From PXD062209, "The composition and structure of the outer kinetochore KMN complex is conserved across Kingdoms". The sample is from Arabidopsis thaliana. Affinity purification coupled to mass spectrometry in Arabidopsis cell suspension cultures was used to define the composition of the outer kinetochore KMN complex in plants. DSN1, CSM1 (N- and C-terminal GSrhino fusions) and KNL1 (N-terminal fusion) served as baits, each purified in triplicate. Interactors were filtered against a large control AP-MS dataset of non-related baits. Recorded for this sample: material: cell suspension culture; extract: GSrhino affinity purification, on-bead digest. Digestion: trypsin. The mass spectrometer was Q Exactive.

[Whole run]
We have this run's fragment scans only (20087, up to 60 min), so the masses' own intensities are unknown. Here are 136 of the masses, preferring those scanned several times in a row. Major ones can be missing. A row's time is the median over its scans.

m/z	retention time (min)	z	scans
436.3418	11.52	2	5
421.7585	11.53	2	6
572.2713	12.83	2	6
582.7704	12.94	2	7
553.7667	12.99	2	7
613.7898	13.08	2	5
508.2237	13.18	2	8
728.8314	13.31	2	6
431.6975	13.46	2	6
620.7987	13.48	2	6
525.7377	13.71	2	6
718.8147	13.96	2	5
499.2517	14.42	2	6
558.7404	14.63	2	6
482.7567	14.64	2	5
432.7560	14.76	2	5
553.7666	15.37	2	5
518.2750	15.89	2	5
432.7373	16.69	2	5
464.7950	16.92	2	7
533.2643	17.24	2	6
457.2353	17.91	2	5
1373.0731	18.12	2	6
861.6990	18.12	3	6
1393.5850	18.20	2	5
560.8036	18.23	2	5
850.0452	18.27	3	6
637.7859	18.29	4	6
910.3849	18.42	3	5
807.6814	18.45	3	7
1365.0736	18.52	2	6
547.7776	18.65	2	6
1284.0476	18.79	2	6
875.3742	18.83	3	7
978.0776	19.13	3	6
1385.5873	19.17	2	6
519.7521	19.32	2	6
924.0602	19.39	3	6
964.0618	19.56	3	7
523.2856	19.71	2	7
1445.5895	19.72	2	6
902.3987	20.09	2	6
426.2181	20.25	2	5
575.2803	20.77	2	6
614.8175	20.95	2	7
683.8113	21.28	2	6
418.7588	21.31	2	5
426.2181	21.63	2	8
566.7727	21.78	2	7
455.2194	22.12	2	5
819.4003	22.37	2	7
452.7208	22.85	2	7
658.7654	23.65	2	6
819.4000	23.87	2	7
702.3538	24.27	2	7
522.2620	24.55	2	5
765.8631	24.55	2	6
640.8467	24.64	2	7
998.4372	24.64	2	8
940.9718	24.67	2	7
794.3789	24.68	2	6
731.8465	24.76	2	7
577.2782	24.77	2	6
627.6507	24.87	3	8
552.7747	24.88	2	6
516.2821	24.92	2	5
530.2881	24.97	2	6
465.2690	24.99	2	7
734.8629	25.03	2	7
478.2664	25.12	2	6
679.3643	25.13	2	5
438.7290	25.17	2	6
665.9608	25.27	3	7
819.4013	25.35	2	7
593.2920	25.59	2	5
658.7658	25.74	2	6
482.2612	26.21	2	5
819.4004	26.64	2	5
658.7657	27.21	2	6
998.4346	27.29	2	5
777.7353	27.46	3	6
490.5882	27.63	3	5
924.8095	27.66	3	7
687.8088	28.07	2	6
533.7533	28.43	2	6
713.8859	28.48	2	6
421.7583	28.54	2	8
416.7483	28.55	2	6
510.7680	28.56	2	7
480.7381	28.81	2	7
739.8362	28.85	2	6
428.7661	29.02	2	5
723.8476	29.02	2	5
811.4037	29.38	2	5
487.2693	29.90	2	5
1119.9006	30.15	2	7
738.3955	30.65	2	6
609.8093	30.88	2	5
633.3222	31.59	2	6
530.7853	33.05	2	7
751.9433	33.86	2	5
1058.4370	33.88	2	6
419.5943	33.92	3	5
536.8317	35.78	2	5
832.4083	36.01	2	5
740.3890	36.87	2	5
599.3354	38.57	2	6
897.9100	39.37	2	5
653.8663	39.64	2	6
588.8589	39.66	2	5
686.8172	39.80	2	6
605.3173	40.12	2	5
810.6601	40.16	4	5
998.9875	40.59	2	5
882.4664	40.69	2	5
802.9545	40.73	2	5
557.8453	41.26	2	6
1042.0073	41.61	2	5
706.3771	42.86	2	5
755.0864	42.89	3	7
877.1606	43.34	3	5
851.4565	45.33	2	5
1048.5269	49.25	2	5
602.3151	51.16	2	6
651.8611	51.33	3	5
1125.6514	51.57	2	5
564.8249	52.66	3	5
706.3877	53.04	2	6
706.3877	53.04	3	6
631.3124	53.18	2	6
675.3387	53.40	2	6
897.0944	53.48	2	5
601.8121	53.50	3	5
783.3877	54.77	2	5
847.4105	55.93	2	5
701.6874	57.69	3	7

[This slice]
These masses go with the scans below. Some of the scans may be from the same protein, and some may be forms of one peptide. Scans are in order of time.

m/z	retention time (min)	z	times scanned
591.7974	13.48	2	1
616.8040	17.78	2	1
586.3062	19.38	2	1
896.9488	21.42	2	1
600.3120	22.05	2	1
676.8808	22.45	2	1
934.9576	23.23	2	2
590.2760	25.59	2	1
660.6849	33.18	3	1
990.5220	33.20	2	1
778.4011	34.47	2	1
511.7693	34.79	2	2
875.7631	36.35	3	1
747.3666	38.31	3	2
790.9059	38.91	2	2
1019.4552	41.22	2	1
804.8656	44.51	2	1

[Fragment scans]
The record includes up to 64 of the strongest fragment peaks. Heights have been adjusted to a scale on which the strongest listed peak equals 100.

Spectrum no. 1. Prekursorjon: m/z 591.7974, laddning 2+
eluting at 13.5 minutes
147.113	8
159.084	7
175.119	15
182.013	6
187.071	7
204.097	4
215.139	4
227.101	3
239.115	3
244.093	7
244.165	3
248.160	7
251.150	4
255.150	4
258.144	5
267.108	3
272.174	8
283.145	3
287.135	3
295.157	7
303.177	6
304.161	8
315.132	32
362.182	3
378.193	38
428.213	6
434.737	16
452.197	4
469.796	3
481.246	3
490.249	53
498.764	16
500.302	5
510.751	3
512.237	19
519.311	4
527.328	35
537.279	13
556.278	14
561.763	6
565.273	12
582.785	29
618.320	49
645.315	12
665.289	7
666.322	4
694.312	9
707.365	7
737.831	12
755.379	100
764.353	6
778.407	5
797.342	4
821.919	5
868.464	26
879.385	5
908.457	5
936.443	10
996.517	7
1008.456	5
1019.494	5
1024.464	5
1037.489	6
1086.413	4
Peptide call: ADQLHESVQR [confident, 99%]
Ions assigned: 175.119: y1, 303.177: y2, 618.320: y5, 755.379: y6, 378.193: y6(2+), 868.464: y7, 434.737: y7(2+), 996.517: y8, 498.764: y8(2+), 556.278: y9(2+), 187.071: b2, 315.132: b3, 428.213: b4, 565.273: b5, 694.312: b6, 490.249: y8-NH3(2+), 287.135: a3, 537.279: a5, 666.322: a6, 582.785: precursor-H2O(2+), 239.115: internal HE-CO, 244.093: internal DQ, 251.150: internal LH, 267.108: internal HE

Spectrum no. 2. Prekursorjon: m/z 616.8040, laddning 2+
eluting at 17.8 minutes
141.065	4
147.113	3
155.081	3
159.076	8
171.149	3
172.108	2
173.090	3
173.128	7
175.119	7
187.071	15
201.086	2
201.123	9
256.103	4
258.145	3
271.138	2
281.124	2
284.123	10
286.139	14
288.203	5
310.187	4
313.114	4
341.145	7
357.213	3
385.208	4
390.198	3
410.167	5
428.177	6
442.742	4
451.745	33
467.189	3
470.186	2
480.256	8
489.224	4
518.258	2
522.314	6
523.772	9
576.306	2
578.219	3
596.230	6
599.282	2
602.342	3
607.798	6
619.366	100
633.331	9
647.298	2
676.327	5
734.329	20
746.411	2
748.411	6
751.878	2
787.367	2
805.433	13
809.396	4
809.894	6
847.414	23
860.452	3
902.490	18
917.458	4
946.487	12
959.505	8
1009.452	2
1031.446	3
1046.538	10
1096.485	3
Peptide call: GESGPGEPPHLR [confident, 99%]
Ions assigned: 175.119: y1, 288.203: y2, 522.314: y4, 619.366: y5, 748.411: y6, 805.433: y7, 902.490: y8, 451.745: y8(2+), 959.505: y9, 480.256: y9(2+), 1046.538: y10, 523.772: y10(2+), 187.071: b2, 428.177: b5, 602.342: y5-NH3, 442.742: y8-H2O(2+), 313.114: b4-H2O, 410.167: b5-H2O, 467.189: b6-H2O, 596.230: b7-H2O, 159.076: a2, 607.798: precursor-H2O(2+), 155.081: internal GP, 284.123: internal PGE, 341.145: internal GPGE

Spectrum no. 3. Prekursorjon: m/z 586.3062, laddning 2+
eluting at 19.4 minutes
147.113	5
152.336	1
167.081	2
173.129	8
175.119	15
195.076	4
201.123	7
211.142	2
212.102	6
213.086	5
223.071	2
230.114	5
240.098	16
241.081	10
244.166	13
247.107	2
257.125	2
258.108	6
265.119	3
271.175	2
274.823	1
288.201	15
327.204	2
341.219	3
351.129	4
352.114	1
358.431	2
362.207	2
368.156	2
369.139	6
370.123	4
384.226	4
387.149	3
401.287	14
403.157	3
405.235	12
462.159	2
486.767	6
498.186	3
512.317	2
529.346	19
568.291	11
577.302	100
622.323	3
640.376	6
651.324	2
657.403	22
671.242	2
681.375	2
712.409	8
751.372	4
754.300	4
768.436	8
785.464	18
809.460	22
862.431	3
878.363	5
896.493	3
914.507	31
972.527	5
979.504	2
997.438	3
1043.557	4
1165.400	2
Peptide call: QEEQQQLLR [confident, 99%]
Ions assigned: 175.119: y1, 288.201: y2, 401.287: y3, 529.346: y4, 657.403: y5, 785.464: y6, 914.507: y7, 258.108: b2, 387.149: b3, 271.175: y2-NH3, 512.317: y4-NH3, 640.376: y5-NH3, 768.436: y6-NH3, 896.493: y7-H2O, 240.098: b2-H2O, 241.081: b2-NH3, 369.139: b3-H2O, 370.123: b3-NH3, 498.186: b4-NH3, 754.300: b6-NH3, 230.114: a2, 577.302: precursor-H2O(2+), 257.125: internal QQ

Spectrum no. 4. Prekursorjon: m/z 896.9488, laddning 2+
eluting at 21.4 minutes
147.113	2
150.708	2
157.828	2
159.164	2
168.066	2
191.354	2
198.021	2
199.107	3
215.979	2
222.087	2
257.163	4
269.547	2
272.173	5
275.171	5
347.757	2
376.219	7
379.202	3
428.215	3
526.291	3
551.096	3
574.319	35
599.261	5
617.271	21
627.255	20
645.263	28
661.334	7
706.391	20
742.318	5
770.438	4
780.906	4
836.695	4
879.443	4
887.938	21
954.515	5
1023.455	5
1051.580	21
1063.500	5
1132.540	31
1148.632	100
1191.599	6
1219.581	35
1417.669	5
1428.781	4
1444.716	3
Peptide call: MTTSSHPPPSPVPTTQK [confident, 99%]
Ions assigned: 147.113: y1, 275.171: y2, 376.219: y3, 574.319: y5, 770.438: y7, 954.515: y9, 1051.580: y10, 526.291: y10(2+), 1148.632: y11, 780.906: y15(2+), 645.263: b6, 742.318: b7, 1023.455: b10, 1219.581: b12, 1417.669: b14, 627.255: b6-H2O, 617.271: a6, 887.938: precursor-H2O(2+), 199.107: internal PT, 428.215: internal PTTQ

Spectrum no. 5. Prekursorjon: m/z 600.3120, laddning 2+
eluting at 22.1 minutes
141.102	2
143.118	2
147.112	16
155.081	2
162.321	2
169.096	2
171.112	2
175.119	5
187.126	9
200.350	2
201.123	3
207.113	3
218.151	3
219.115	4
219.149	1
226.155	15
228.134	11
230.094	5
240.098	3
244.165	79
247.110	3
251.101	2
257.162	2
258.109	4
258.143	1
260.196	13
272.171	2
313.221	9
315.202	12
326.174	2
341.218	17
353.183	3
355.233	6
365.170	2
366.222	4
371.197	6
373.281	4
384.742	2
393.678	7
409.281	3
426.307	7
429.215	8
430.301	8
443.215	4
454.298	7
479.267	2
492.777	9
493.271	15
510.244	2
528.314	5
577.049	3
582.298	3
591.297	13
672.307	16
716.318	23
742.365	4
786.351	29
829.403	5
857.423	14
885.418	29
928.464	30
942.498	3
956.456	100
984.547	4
Peptide call: VDRWDNVAPK [confident, 99%]
Ions assigned: 147.112: y1, 244.165: y2, 315.202: y3, 528.314: y5, 672.307: b5, 786.351: b6, 393.678: b6(2+), 885.418: b7, 443.215: b7(2+), 956.456: b8, 226.155: y2-H2O, 857.423: a7, 928.464: a8, 591.297: precursor-H2O(2+), 141.102: internal AP-CO, 143.118: internal VA-CO, 169.096: internal AP, 171.112: internal VA

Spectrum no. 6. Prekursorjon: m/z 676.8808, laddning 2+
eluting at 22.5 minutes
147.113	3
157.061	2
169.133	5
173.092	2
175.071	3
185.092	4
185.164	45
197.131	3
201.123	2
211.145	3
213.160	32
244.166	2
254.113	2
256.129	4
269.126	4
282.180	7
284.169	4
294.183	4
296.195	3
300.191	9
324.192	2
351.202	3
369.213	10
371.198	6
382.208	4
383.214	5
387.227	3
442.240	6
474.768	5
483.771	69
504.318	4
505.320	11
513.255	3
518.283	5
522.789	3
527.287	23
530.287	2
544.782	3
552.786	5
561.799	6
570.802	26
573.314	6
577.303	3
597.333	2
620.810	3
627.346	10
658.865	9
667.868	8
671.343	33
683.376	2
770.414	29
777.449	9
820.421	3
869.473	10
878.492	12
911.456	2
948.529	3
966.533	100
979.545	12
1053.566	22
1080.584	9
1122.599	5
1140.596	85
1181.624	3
Peptide call: VLSSPVVTQASHK [confident, 99%]
Ions assigned: 147.113: y1, 284.169: y2, 442.240: y4, 671.343: y6, 770.414: y7, 966.533: y9, 483.771: y9(2+), 1053.566: y10, 527.287: y10(2+), 1140.596: y11, 570.802: y11(2+), 627.346: y12(2+), 213.160: b2, 300.191: b3, 387.227: b4, 948.529: y9-H2O, 474.768: y9-H2O(2+), 518.283: y10-H2O(2+), 561.799: y11-H2O(2+), 282.180: b3-H2O, 369.213: b4-H2O, 185.164: a2, 667.868: precursor-H2O(2+), 157.061: internal SS-H2O, 175.071: internal SS, 185.092: internal SP, 201.123: internal LS, 296.195: internal PVV

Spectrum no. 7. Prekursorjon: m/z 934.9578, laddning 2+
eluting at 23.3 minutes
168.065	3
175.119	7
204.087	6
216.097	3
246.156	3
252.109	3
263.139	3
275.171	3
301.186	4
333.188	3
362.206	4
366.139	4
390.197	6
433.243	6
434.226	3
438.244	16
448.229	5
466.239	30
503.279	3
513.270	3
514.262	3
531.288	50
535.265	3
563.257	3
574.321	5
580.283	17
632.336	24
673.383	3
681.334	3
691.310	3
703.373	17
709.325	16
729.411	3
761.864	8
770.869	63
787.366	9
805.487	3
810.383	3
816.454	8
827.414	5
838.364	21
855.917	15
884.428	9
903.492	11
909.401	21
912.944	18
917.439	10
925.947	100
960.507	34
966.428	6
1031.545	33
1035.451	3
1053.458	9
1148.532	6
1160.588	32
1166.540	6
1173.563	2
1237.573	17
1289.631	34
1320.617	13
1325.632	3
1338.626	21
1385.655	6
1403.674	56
Peptide call: TGGLHNEEAGSLATPTSAR [confident, 99%]
Ions assigned: 175.119: y1, 246.156: y2, 333.188: y3, 531.288: y5, 632.336: y6, 703.373: y7, 816.454: y8, 903.492: y9, 960.507: y10, 1031.545: y11, 1160.588: y12, 1289.631: y13, 1403.674: y14, 770.869: y15(2+), 827.414: y16(2+), 855.917: y17(2+), 884.428: y18(2+), 216.097: b3, 466.239: b5, 580.283: b6, 709.325: b7, 838.364: b8, 909.401: b9, 966.428: b10, 1053.458: b11, 1166.540: b12, 1237.573: b13, 1338.626: b14, 514.262: y5-NH3, 1385.655: y14-H2O, 761.864: y15-H2O(2+), 448.229: b5-H2O, 563.257: b6-NH3, 691.310: b7-H2O, 1035.451: b11-H2O, 1148.532: b12-H2O, 1320.617: b14-H2O, 438.244: a5, 681.334: a7, 925.947: precursor-H2O(2+), 252.109: internal HN

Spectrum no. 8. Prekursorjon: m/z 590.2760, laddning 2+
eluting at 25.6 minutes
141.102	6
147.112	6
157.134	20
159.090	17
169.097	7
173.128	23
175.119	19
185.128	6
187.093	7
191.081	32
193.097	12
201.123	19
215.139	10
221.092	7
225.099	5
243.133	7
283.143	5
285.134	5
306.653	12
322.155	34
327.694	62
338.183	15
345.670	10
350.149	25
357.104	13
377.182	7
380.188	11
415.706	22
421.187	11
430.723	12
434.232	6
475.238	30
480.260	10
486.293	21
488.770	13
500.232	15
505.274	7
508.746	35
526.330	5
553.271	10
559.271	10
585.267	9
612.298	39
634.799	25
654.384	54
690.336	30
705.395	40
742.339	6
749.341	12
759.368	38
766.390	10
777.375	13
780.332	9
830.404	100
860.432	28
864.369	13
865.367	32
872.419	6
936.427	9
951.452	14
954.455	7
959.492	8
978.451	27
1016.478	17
Peptide call: YWAFHHYR [confident, 99%]
Ions assigned: 175.119: y1, 338.183: y2, 475.238: y3, 612.298: y4, 306.653: y4(2+), 759.368: y5, 380.188: y5(2+), 830.404: y6, 415.706: y6(2+), 1016.478: y7, 508.746: y7(2+), 350.149: b2, 421.187: b3, 742.339: y5-NH3, 500.232: y7-NH3(2+), 322.155: a2, 159.090: W immonium

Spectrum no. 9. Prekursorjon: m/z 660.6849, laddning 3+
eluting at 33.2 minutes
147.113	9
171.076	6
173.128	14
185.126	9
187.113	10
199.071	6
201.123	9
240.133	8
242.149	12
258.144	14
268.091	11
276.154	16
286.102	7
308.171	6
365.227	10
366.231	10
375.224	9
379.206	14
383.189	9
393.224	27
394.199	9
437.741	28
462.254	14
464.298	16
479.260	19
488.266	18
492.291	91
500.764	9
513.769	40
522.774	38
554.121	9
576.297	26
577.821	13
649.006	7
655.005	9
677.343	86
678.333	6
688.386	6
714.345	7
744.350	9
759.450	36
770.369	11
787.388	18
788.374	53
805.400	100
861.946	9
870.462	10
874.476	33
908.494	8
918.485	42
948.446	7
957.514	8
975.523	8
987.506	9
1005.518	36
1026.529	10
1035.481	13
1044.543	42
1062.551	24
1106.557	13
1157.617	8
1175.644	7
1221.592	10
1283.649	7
Peptide call: IAAHVPAVDTSLQTNSVEK [confident, 99%]
Ions assigned: 147.113: y1, 276.154: y2, 375.224: y3, 462.254: y4, 576.297: y5, 677.343: y6, 805.400: y7, 918.485: y8, 1005.518: y9, 1106.557: y10, 1221.592: y11, 185.126: b2, 393.224: b4, 492.291: b5, 759.450: b8, 874.476: b9, 437.741: b9(2+), 975.523: b10, 488.266: b10(2+), 1062.551: b11, 1175.644: b12, 258.144: y2-H2O, 787.388: y7-H2O, 788.374: y7-NH3, 394.199: y7-H2O(2+), 987.506: y9-H2O, 957.514: b10-H2O, 479.260: b10-H2O(2+), 1044.543: b11-H2O, 522.774: b11-H2O(2+), 1157.617: b12-H2O, 365.227: a4, 464.298: a5, 655.005: precursor-NH3(3+), 173.128: internal SL-CO, 201.123: internal SL, 242.149: internal LQ, 308.171: internal AHV, 379.206: internal AAHV, 383.189: internal PAVD

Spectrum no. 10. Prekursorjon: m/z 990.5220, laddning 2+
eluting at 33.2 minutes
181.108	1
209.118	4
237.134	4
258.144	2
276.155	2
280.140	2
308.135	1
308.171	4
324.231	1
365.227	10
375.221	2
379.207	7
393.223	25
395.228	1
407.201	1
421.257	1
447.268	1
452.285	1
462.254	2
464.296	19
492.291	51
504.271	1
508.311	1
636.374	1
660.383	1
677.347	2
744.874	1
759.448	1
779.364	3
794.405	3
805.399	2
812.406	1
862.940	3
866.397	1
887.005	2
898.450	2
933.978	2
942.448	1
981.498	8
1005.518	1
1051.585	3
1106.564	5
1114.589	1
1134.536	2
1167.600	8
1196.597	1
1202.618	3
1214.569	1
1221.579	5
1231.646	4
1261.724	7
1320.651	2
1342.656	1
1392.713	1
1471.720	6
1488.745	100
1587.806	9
Same neutral mass as scan 9, at another charge and at about the same time. Recurring here: that scan's y2, y3, y4, y6, y7, y9, y10 and y11.
Peptide call: IAAHVPAVDTSLQTNSVEK [confident, 99%]
Ions assigned: 276.155: y2, 375.221: y3, 462.254: y4, 677.347: y6, 805.399: y7, 1005.518: y9, 1106.564: y10, 1221.579: y11, 1320.651: y12, 1488.745: y14, 744.874: y14(2+), 1587.806: y15, 794.405: y15(2+), 862.940: y16(2+), 898.450: y17(2+), 933.978: y18(2+), 393.223: b4, 492.291: b5, 660.383: b7, 759.448: b8, 258.144: y2-H2O, 1471.720: y14-NH3, 365.227: a4, 464.296: a5, 237.134: internal HV, 280.140: internal AAH, 308.171: internal AHV, 379.207: internal AAHV

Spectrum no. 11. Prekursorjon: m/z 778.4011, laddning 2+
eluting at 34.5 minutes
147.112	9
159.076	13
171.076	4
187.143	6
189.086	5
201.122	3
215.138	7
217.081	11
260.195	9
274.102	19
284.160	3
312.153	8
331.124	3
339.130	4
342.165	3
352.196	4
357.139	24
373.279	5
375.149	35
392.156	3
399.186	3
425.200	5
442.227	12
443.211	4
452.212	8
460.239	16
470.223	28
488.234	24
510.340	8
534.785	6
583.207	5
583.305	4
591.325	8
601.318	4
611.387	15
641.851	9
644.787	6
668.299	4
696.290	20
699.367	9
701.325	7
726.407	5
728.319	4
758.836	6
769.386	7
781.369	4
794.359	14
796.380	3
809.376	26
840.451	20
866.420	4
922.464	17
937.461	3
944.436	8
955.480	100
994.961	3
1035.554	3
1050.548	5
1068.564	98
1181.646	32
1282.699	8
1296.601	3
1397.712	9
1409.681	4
Peptide call: SADTLIDNDTHLIK [confident, 99%]
Ions assigned: 147.112: y1, 260.195: y2, 373.279: y3, 510.340: y4, 611.387: y5, 726.407: y6, 840.451: y7, 955.480: y8, 1068.564: y9, 534.785: y9(2+), 1181.646: y10, 591.325: y10(2+), 1282.699: y11, 641.851: y11(2+), 1397.712: y12, 699.367: y12(2+), 159.076: b2, 274.102: b3, 375.149: b4, 488.234: b5, 601.318: b6, 1296.601: b12, 1409.681: b13, 937.461: y8-H2O, 1050.548: y9-H2O, 357.139: b4-H2O, 470.223: b5-H2O, 583.305: b6-H2O, 460.239: a5, 769.386: precursor-H2O(2+), 187.143: internal TL-CO, 189.086: internal DT-CO, 215.138: internal TL, 217.081: internal DT, 331.124: internal NDT, 352.196: internal THL

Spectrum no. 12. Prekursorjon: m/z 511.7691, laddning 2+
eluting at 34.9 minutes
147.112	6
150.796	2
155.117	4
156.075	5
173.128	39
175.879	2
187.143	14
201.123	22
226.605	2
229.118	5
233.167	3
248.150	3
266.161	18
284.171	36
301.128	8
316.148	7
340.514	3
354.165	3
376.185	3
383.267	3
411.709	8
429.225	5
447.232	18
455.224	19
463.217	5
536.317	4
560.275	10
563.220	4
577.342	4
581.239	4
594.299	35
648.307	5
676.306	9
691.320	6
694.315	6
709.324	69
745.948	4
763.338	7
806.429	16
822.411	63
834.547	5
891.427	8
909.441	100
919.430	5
Peptide call: LSLDFYHK [confident, 99%]
Ions assigned: 147.112: y1, 284.171: y2, 447.232: y3, 594.299: y4, 709.324: y5, 822.411: y6, 411.709: y6(2+), 909.441: y7, 455.224: y7(2+), 201.123: b2, 266.161: y2-H2O, 429.225: y3-H2O, 691.320: y5-H2O, 891.427: y7-H2O, 173.128: a2, 229.118: internal LD, 301.128: internal YH, 316.148: internal SLD, 376.185: internal LDF, 463.217: internal SLDF, 563.220: internal DFYH

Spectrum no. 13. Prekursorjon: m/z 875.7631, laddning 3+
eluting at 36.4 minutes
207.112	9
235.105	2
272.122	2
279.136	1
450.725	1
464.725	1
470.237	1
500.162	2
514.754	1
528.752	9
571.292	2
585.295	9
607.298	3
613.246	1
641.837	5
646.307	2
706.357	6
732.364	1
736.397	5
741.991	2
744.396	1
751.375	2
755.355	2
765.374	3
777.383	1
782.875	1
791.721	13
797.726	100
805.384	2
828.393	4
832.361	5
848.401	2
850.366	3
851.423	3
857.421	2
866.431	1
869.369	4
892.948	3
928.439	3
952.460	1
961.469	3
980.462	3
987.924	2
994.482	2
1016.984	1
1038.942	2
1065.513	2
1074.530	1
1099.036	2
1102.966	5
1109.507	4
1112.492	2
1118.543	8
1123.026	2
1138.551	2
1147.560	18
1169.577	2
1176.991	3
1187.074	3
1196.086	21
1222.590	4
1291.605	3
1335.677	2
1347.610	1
Peptide call: SFPPFQHPSHQLLEEN[Deamidated]GFKQEK [confident, 98%]
Ions assigned: 736.397: y6, 851.423: y7, 980.462: y8, 1109.507: y9, 1222.590: y10, 1335.677: y11, 732.364: y12(2+), 892.948: y15(2+), 961.469: y16(2+), 1099.036: y18(2+), 1147.560: y19(2+), 765.374: y19(3+), 1196.086: y20(2+), 797.726: y20(3+), 235.105: b2, 952.460: y16-H2O(2+), 1016.984: y17-NH3(2+), 1138.551: y19-H2O(2+), 1187.074: y20-H2O(2+), 207.112: a2, 470.237: internal PPFQ, 607.298: internal PPFQH

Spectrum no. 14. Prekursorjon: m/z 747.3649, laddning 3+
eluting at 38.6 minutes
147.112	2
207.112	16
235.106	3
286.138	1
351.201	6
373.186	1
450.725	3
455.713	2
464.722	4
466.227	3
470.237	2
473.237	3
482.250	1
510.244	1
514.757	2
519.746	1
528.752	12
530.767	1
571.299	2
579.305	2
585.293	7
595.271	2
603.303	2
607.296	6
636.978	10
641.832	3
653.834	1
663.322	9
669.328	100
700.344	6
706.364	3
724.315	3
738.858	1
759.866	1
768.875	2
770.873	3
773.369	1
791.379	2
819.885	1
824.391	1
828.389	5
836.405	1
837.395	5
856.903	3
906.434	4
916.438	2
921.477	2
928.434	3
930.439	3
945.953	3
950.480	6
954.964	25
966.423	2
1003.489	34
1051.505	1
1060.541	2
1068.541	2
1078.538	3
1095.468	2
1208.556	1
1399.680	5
Compared with scan 13, the neutral mass is about 385.19 Da lighter. Recurring here: that scan's b2. Shifted by that mass: scan 13's y6 to 351.201 (y3 here), y7 to 466.227 (y4 here), y8 to 595.271 (y5 here), y9 to 724.315 (y6 here), y10 to 837.395 (y7 here).
Peptide call: SFPPFQHPSHQLLEEN[Deamidated]GFK [confident, 99%]
Ions assigned: 147.112: y1, 351.201: y3, 466.227: y4, 595.271: y5, 724.315: y6, 837.395: y7, 950.480: y8, 1078.538: y9, 1399.680: y12, 700.344: y12(2+), 768.875: y13(2+), 906.434: y15(2+), 954.964: y16(2+), 636.978: y16(3+), 1003.489: y17(2+), 669.328: y17(3+), 235.106: b2, 530.767: y9-H2O(2+), 759.866: y13-H2O(2+), 824.391: y14-NH3(2+), 945.953: y16-H2O(2+), 207.112: a2, 373.186: internal PFQ, 470.237: internal PPFQ, 510.244: internal PFQH, 607.296: internal PPFQH

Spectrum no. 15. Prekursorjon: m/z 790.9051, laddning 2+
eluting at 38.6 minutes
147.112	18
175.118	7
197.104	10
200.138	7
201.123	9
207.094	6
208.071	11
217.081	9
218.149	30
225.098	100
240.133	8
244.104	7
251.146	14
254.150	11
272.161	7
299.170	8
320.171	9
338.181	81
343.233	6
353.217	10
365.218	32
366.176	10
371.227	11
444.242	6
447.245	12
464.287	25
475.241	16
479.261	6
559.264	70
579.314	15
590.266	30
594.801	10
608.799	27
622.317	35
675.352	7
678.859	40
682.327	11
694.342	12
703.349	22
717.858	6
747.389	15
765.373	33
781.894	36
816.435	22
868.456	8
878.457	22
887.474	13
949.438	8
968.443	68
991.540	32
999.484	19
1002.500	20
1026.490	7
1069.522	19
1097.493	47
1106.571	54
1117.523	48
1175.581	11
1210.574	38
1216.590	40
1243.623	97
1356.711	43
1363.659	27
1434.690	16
Peptide call: SHLHDLLADDVFAK [confident, 99%]
Ions assigned: 147.112: y1, 218.149: y2, 365.218: y3, 464.287: y4, 579.314: y5, 694.342: y6, 765.373: y7, 878.457: y8, 991.540: y9, 1106.571: y10, 1243.623: y11, 622.317: y11(2+), 1356.711: y12, 678.859: y12(2+), 747.389: y13(2+), 225.098: b2, 338.181: b3, 475.241: b4, 590.266: b5, 703.349: b6, 816.435: b7, 887.474: b8, 444.242: b8(2+), 1002.500: b9, 1117.523: b10, 559.264: b10(2+), 1216.590: b11, 608.799: b11(2+), 1363.659: b12, 682.327: b12(2+), 1434.690: b13, 717.858: b13(2+), 200.138: y2-H2O, 201.123: y2-NH3, 320.171: b3-H2O, 197.104: a2, 447.245: a4, 675.352: a6, 781.894: precursor-H2O(2+), 366.176: internal LHD, 479.261: internal LHDL

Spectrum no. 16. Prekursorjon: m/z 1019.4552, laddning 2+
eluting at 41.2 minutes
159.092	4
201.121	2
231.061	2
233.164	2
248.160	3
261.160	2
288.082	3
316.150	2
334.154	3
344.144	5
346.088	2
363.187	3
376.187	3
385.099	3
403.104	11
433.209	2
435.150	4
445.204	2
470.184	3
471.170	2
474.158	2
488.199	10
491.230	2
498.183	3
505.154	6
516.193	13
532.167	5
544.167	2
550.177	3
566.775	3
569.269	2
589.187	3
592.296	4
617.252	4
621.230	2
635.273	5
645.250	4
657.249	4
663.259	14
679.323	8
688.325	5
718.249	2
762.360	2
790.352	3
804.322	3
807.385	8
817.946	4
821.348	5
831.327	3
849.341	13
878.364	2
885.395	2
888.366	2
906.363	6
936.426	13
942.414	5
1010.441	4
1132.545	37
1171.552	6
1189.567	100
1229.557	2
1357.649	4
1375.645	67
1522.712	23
Peptide call: GDDDLFWGPVEQSTQDTK [confident, 99%]
Ions assigned: 248.160: y2, 363.187: y3, 592.296: y5, 679.323: y6, 807.385: y7, 936.426: y8, 1132.545: y10, 566.775: y10(2+), 1189.567: y11, 1375.645: y12, 688.325: y12(2+), 1522.712: y13, 288.082: b3, 403.104: b4, 516.193: b5, 663.259: b6, 849.341: b7, 906.363: b8, 790.352: y7-NH3, 1171.552: y11-H2O, 1357.649: y12-H2O, 385.099: b4-H2O, 498.183: b5-H2O, 645.250: b6-H2O, 831.327: b7-H2O, 488.199: a5, 821.348: a7, 878.364: a8, 1010.441: precursor-H2O(2+), 231.061: internal DD, 233.164: internal LF-CO, 261.160: internal LF, 334.154: internal FW, 344.144: internal DDL, 346.088: internal DDD, 376.187: internal DLF, 445.204: internal QSTQ, 159.092: W immonium

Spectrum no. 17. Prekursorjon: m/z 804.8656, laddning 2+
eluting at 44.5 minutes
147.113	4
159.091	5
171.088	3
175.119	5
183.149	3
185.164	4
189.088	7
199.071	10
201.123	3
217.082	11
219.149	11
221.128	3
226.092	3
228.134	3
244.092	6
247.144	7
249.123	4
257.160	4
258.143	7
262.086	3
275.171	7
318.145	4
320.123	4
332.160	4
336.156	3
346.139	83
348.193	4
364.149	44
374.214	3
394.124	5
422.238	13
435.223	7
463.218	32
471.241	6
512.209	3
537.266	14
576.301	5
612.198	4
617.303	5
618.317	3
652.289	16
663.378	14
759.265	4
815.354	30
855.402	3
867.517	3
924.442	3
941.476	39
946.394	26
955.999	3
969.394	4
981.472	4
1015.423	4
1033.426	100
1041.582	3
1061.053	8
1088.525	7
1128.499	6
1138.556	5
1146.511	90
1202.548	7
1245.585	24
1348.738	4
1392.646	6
Peptide call: DTFVLSMYDDFQK [confident, 99%]
Ions assigned: 147.113: y1, 275.171: y2, 422.238: y3, 537.266: y4, 652.289: y5, 815.354: y6, 946.394: y7, 1033.426: y8, 1146.511: y9, 1245.585: y10, 1392.646: y11, 217.082: b2, 364.149: b3, 463.218: b4, 576.301: b5, 257.160: y2-H2O, 258.143: y2-NH3, 1015.423: y8-H2O, 1128.499: y9-H2O, 199.071: b2-H2O, 346.139: b3-H2O, 189.088: a2, 336.156: a3, 435.223: a4, 201.123: internal LS, 219.149: internal FV-CO, 221.128: internal TF-CO, 247.144: internal FV, 249.123: internal TF, 332.160: internal LSM, 348.193: internal TFV, 394.124: internal YDD

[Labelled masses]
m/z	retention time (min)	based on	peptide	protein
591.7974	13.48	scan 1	ADQLHESVQR	XI-K
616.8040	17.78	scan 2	GESGPGEPPHLR	EXA1
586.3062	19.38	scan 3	QEEQQQLLR	EXA1
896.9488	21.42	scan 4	MTTSSHPPPSPVPTTQK	EXA1
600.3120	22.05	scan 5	VDRWDNVAPK	EXA1
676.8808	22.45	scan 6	VLSSPVVTQASHK	EXA1
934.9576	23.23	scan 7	TGGLHNEEAGSLATPTSAR	Ribosomal RNA-processing protein 17 (A0A654E8Y1)
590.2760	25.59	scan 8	YWAFHHYR	LARP1A
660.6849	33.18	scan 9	IAAHVPAVDTSLQTNSVEK	EXA1
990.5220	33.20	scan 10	IAAHVPAVDTSLQTNSVEK	EXA1
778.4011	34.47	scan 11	SADTLIDNDTHLIK	EXA1
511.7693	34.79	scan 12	LSLDFYHK	LARP1A
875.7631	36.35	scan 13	SFPPFQHPSHQLLEEN[Deamidated]GFKQEK	LARP1A
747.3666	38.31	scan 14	SFPPFQHPSHQLLEEN[Deamidated]GFK	LARP1A
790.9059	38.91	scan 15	SHLHDLLADDVFAK	EXA1
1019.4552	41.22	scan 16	GDDDLFWGPVEQSTQDTK	EXA1
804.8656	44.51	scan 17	DTFVLSMYDDFQK	LARP1A

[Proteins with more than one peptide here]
- Scans 2, 3, 4, 5, 6, 9, 10, 11, 15 and 16: 9 peptides of Protein ESSENTIAL FOR POTEXVIRUS ACCUMULATION 1 (EXA1, Q9FMM3). These scans cover residues 132-141, 286-297, 884-892, 1151-1164, 1285-1298, 1355-1373, 1440-1456, 1491-1508 and 1550-1562 of its 1714 residues.
- Scans 8, 12, 13, 14 and 17: 5 peptides of La-related protein 1A (LARP1A, Q940X9). These scans cover residues 653-674, 710-722, 762-769 and 778-785 of its 826 residues.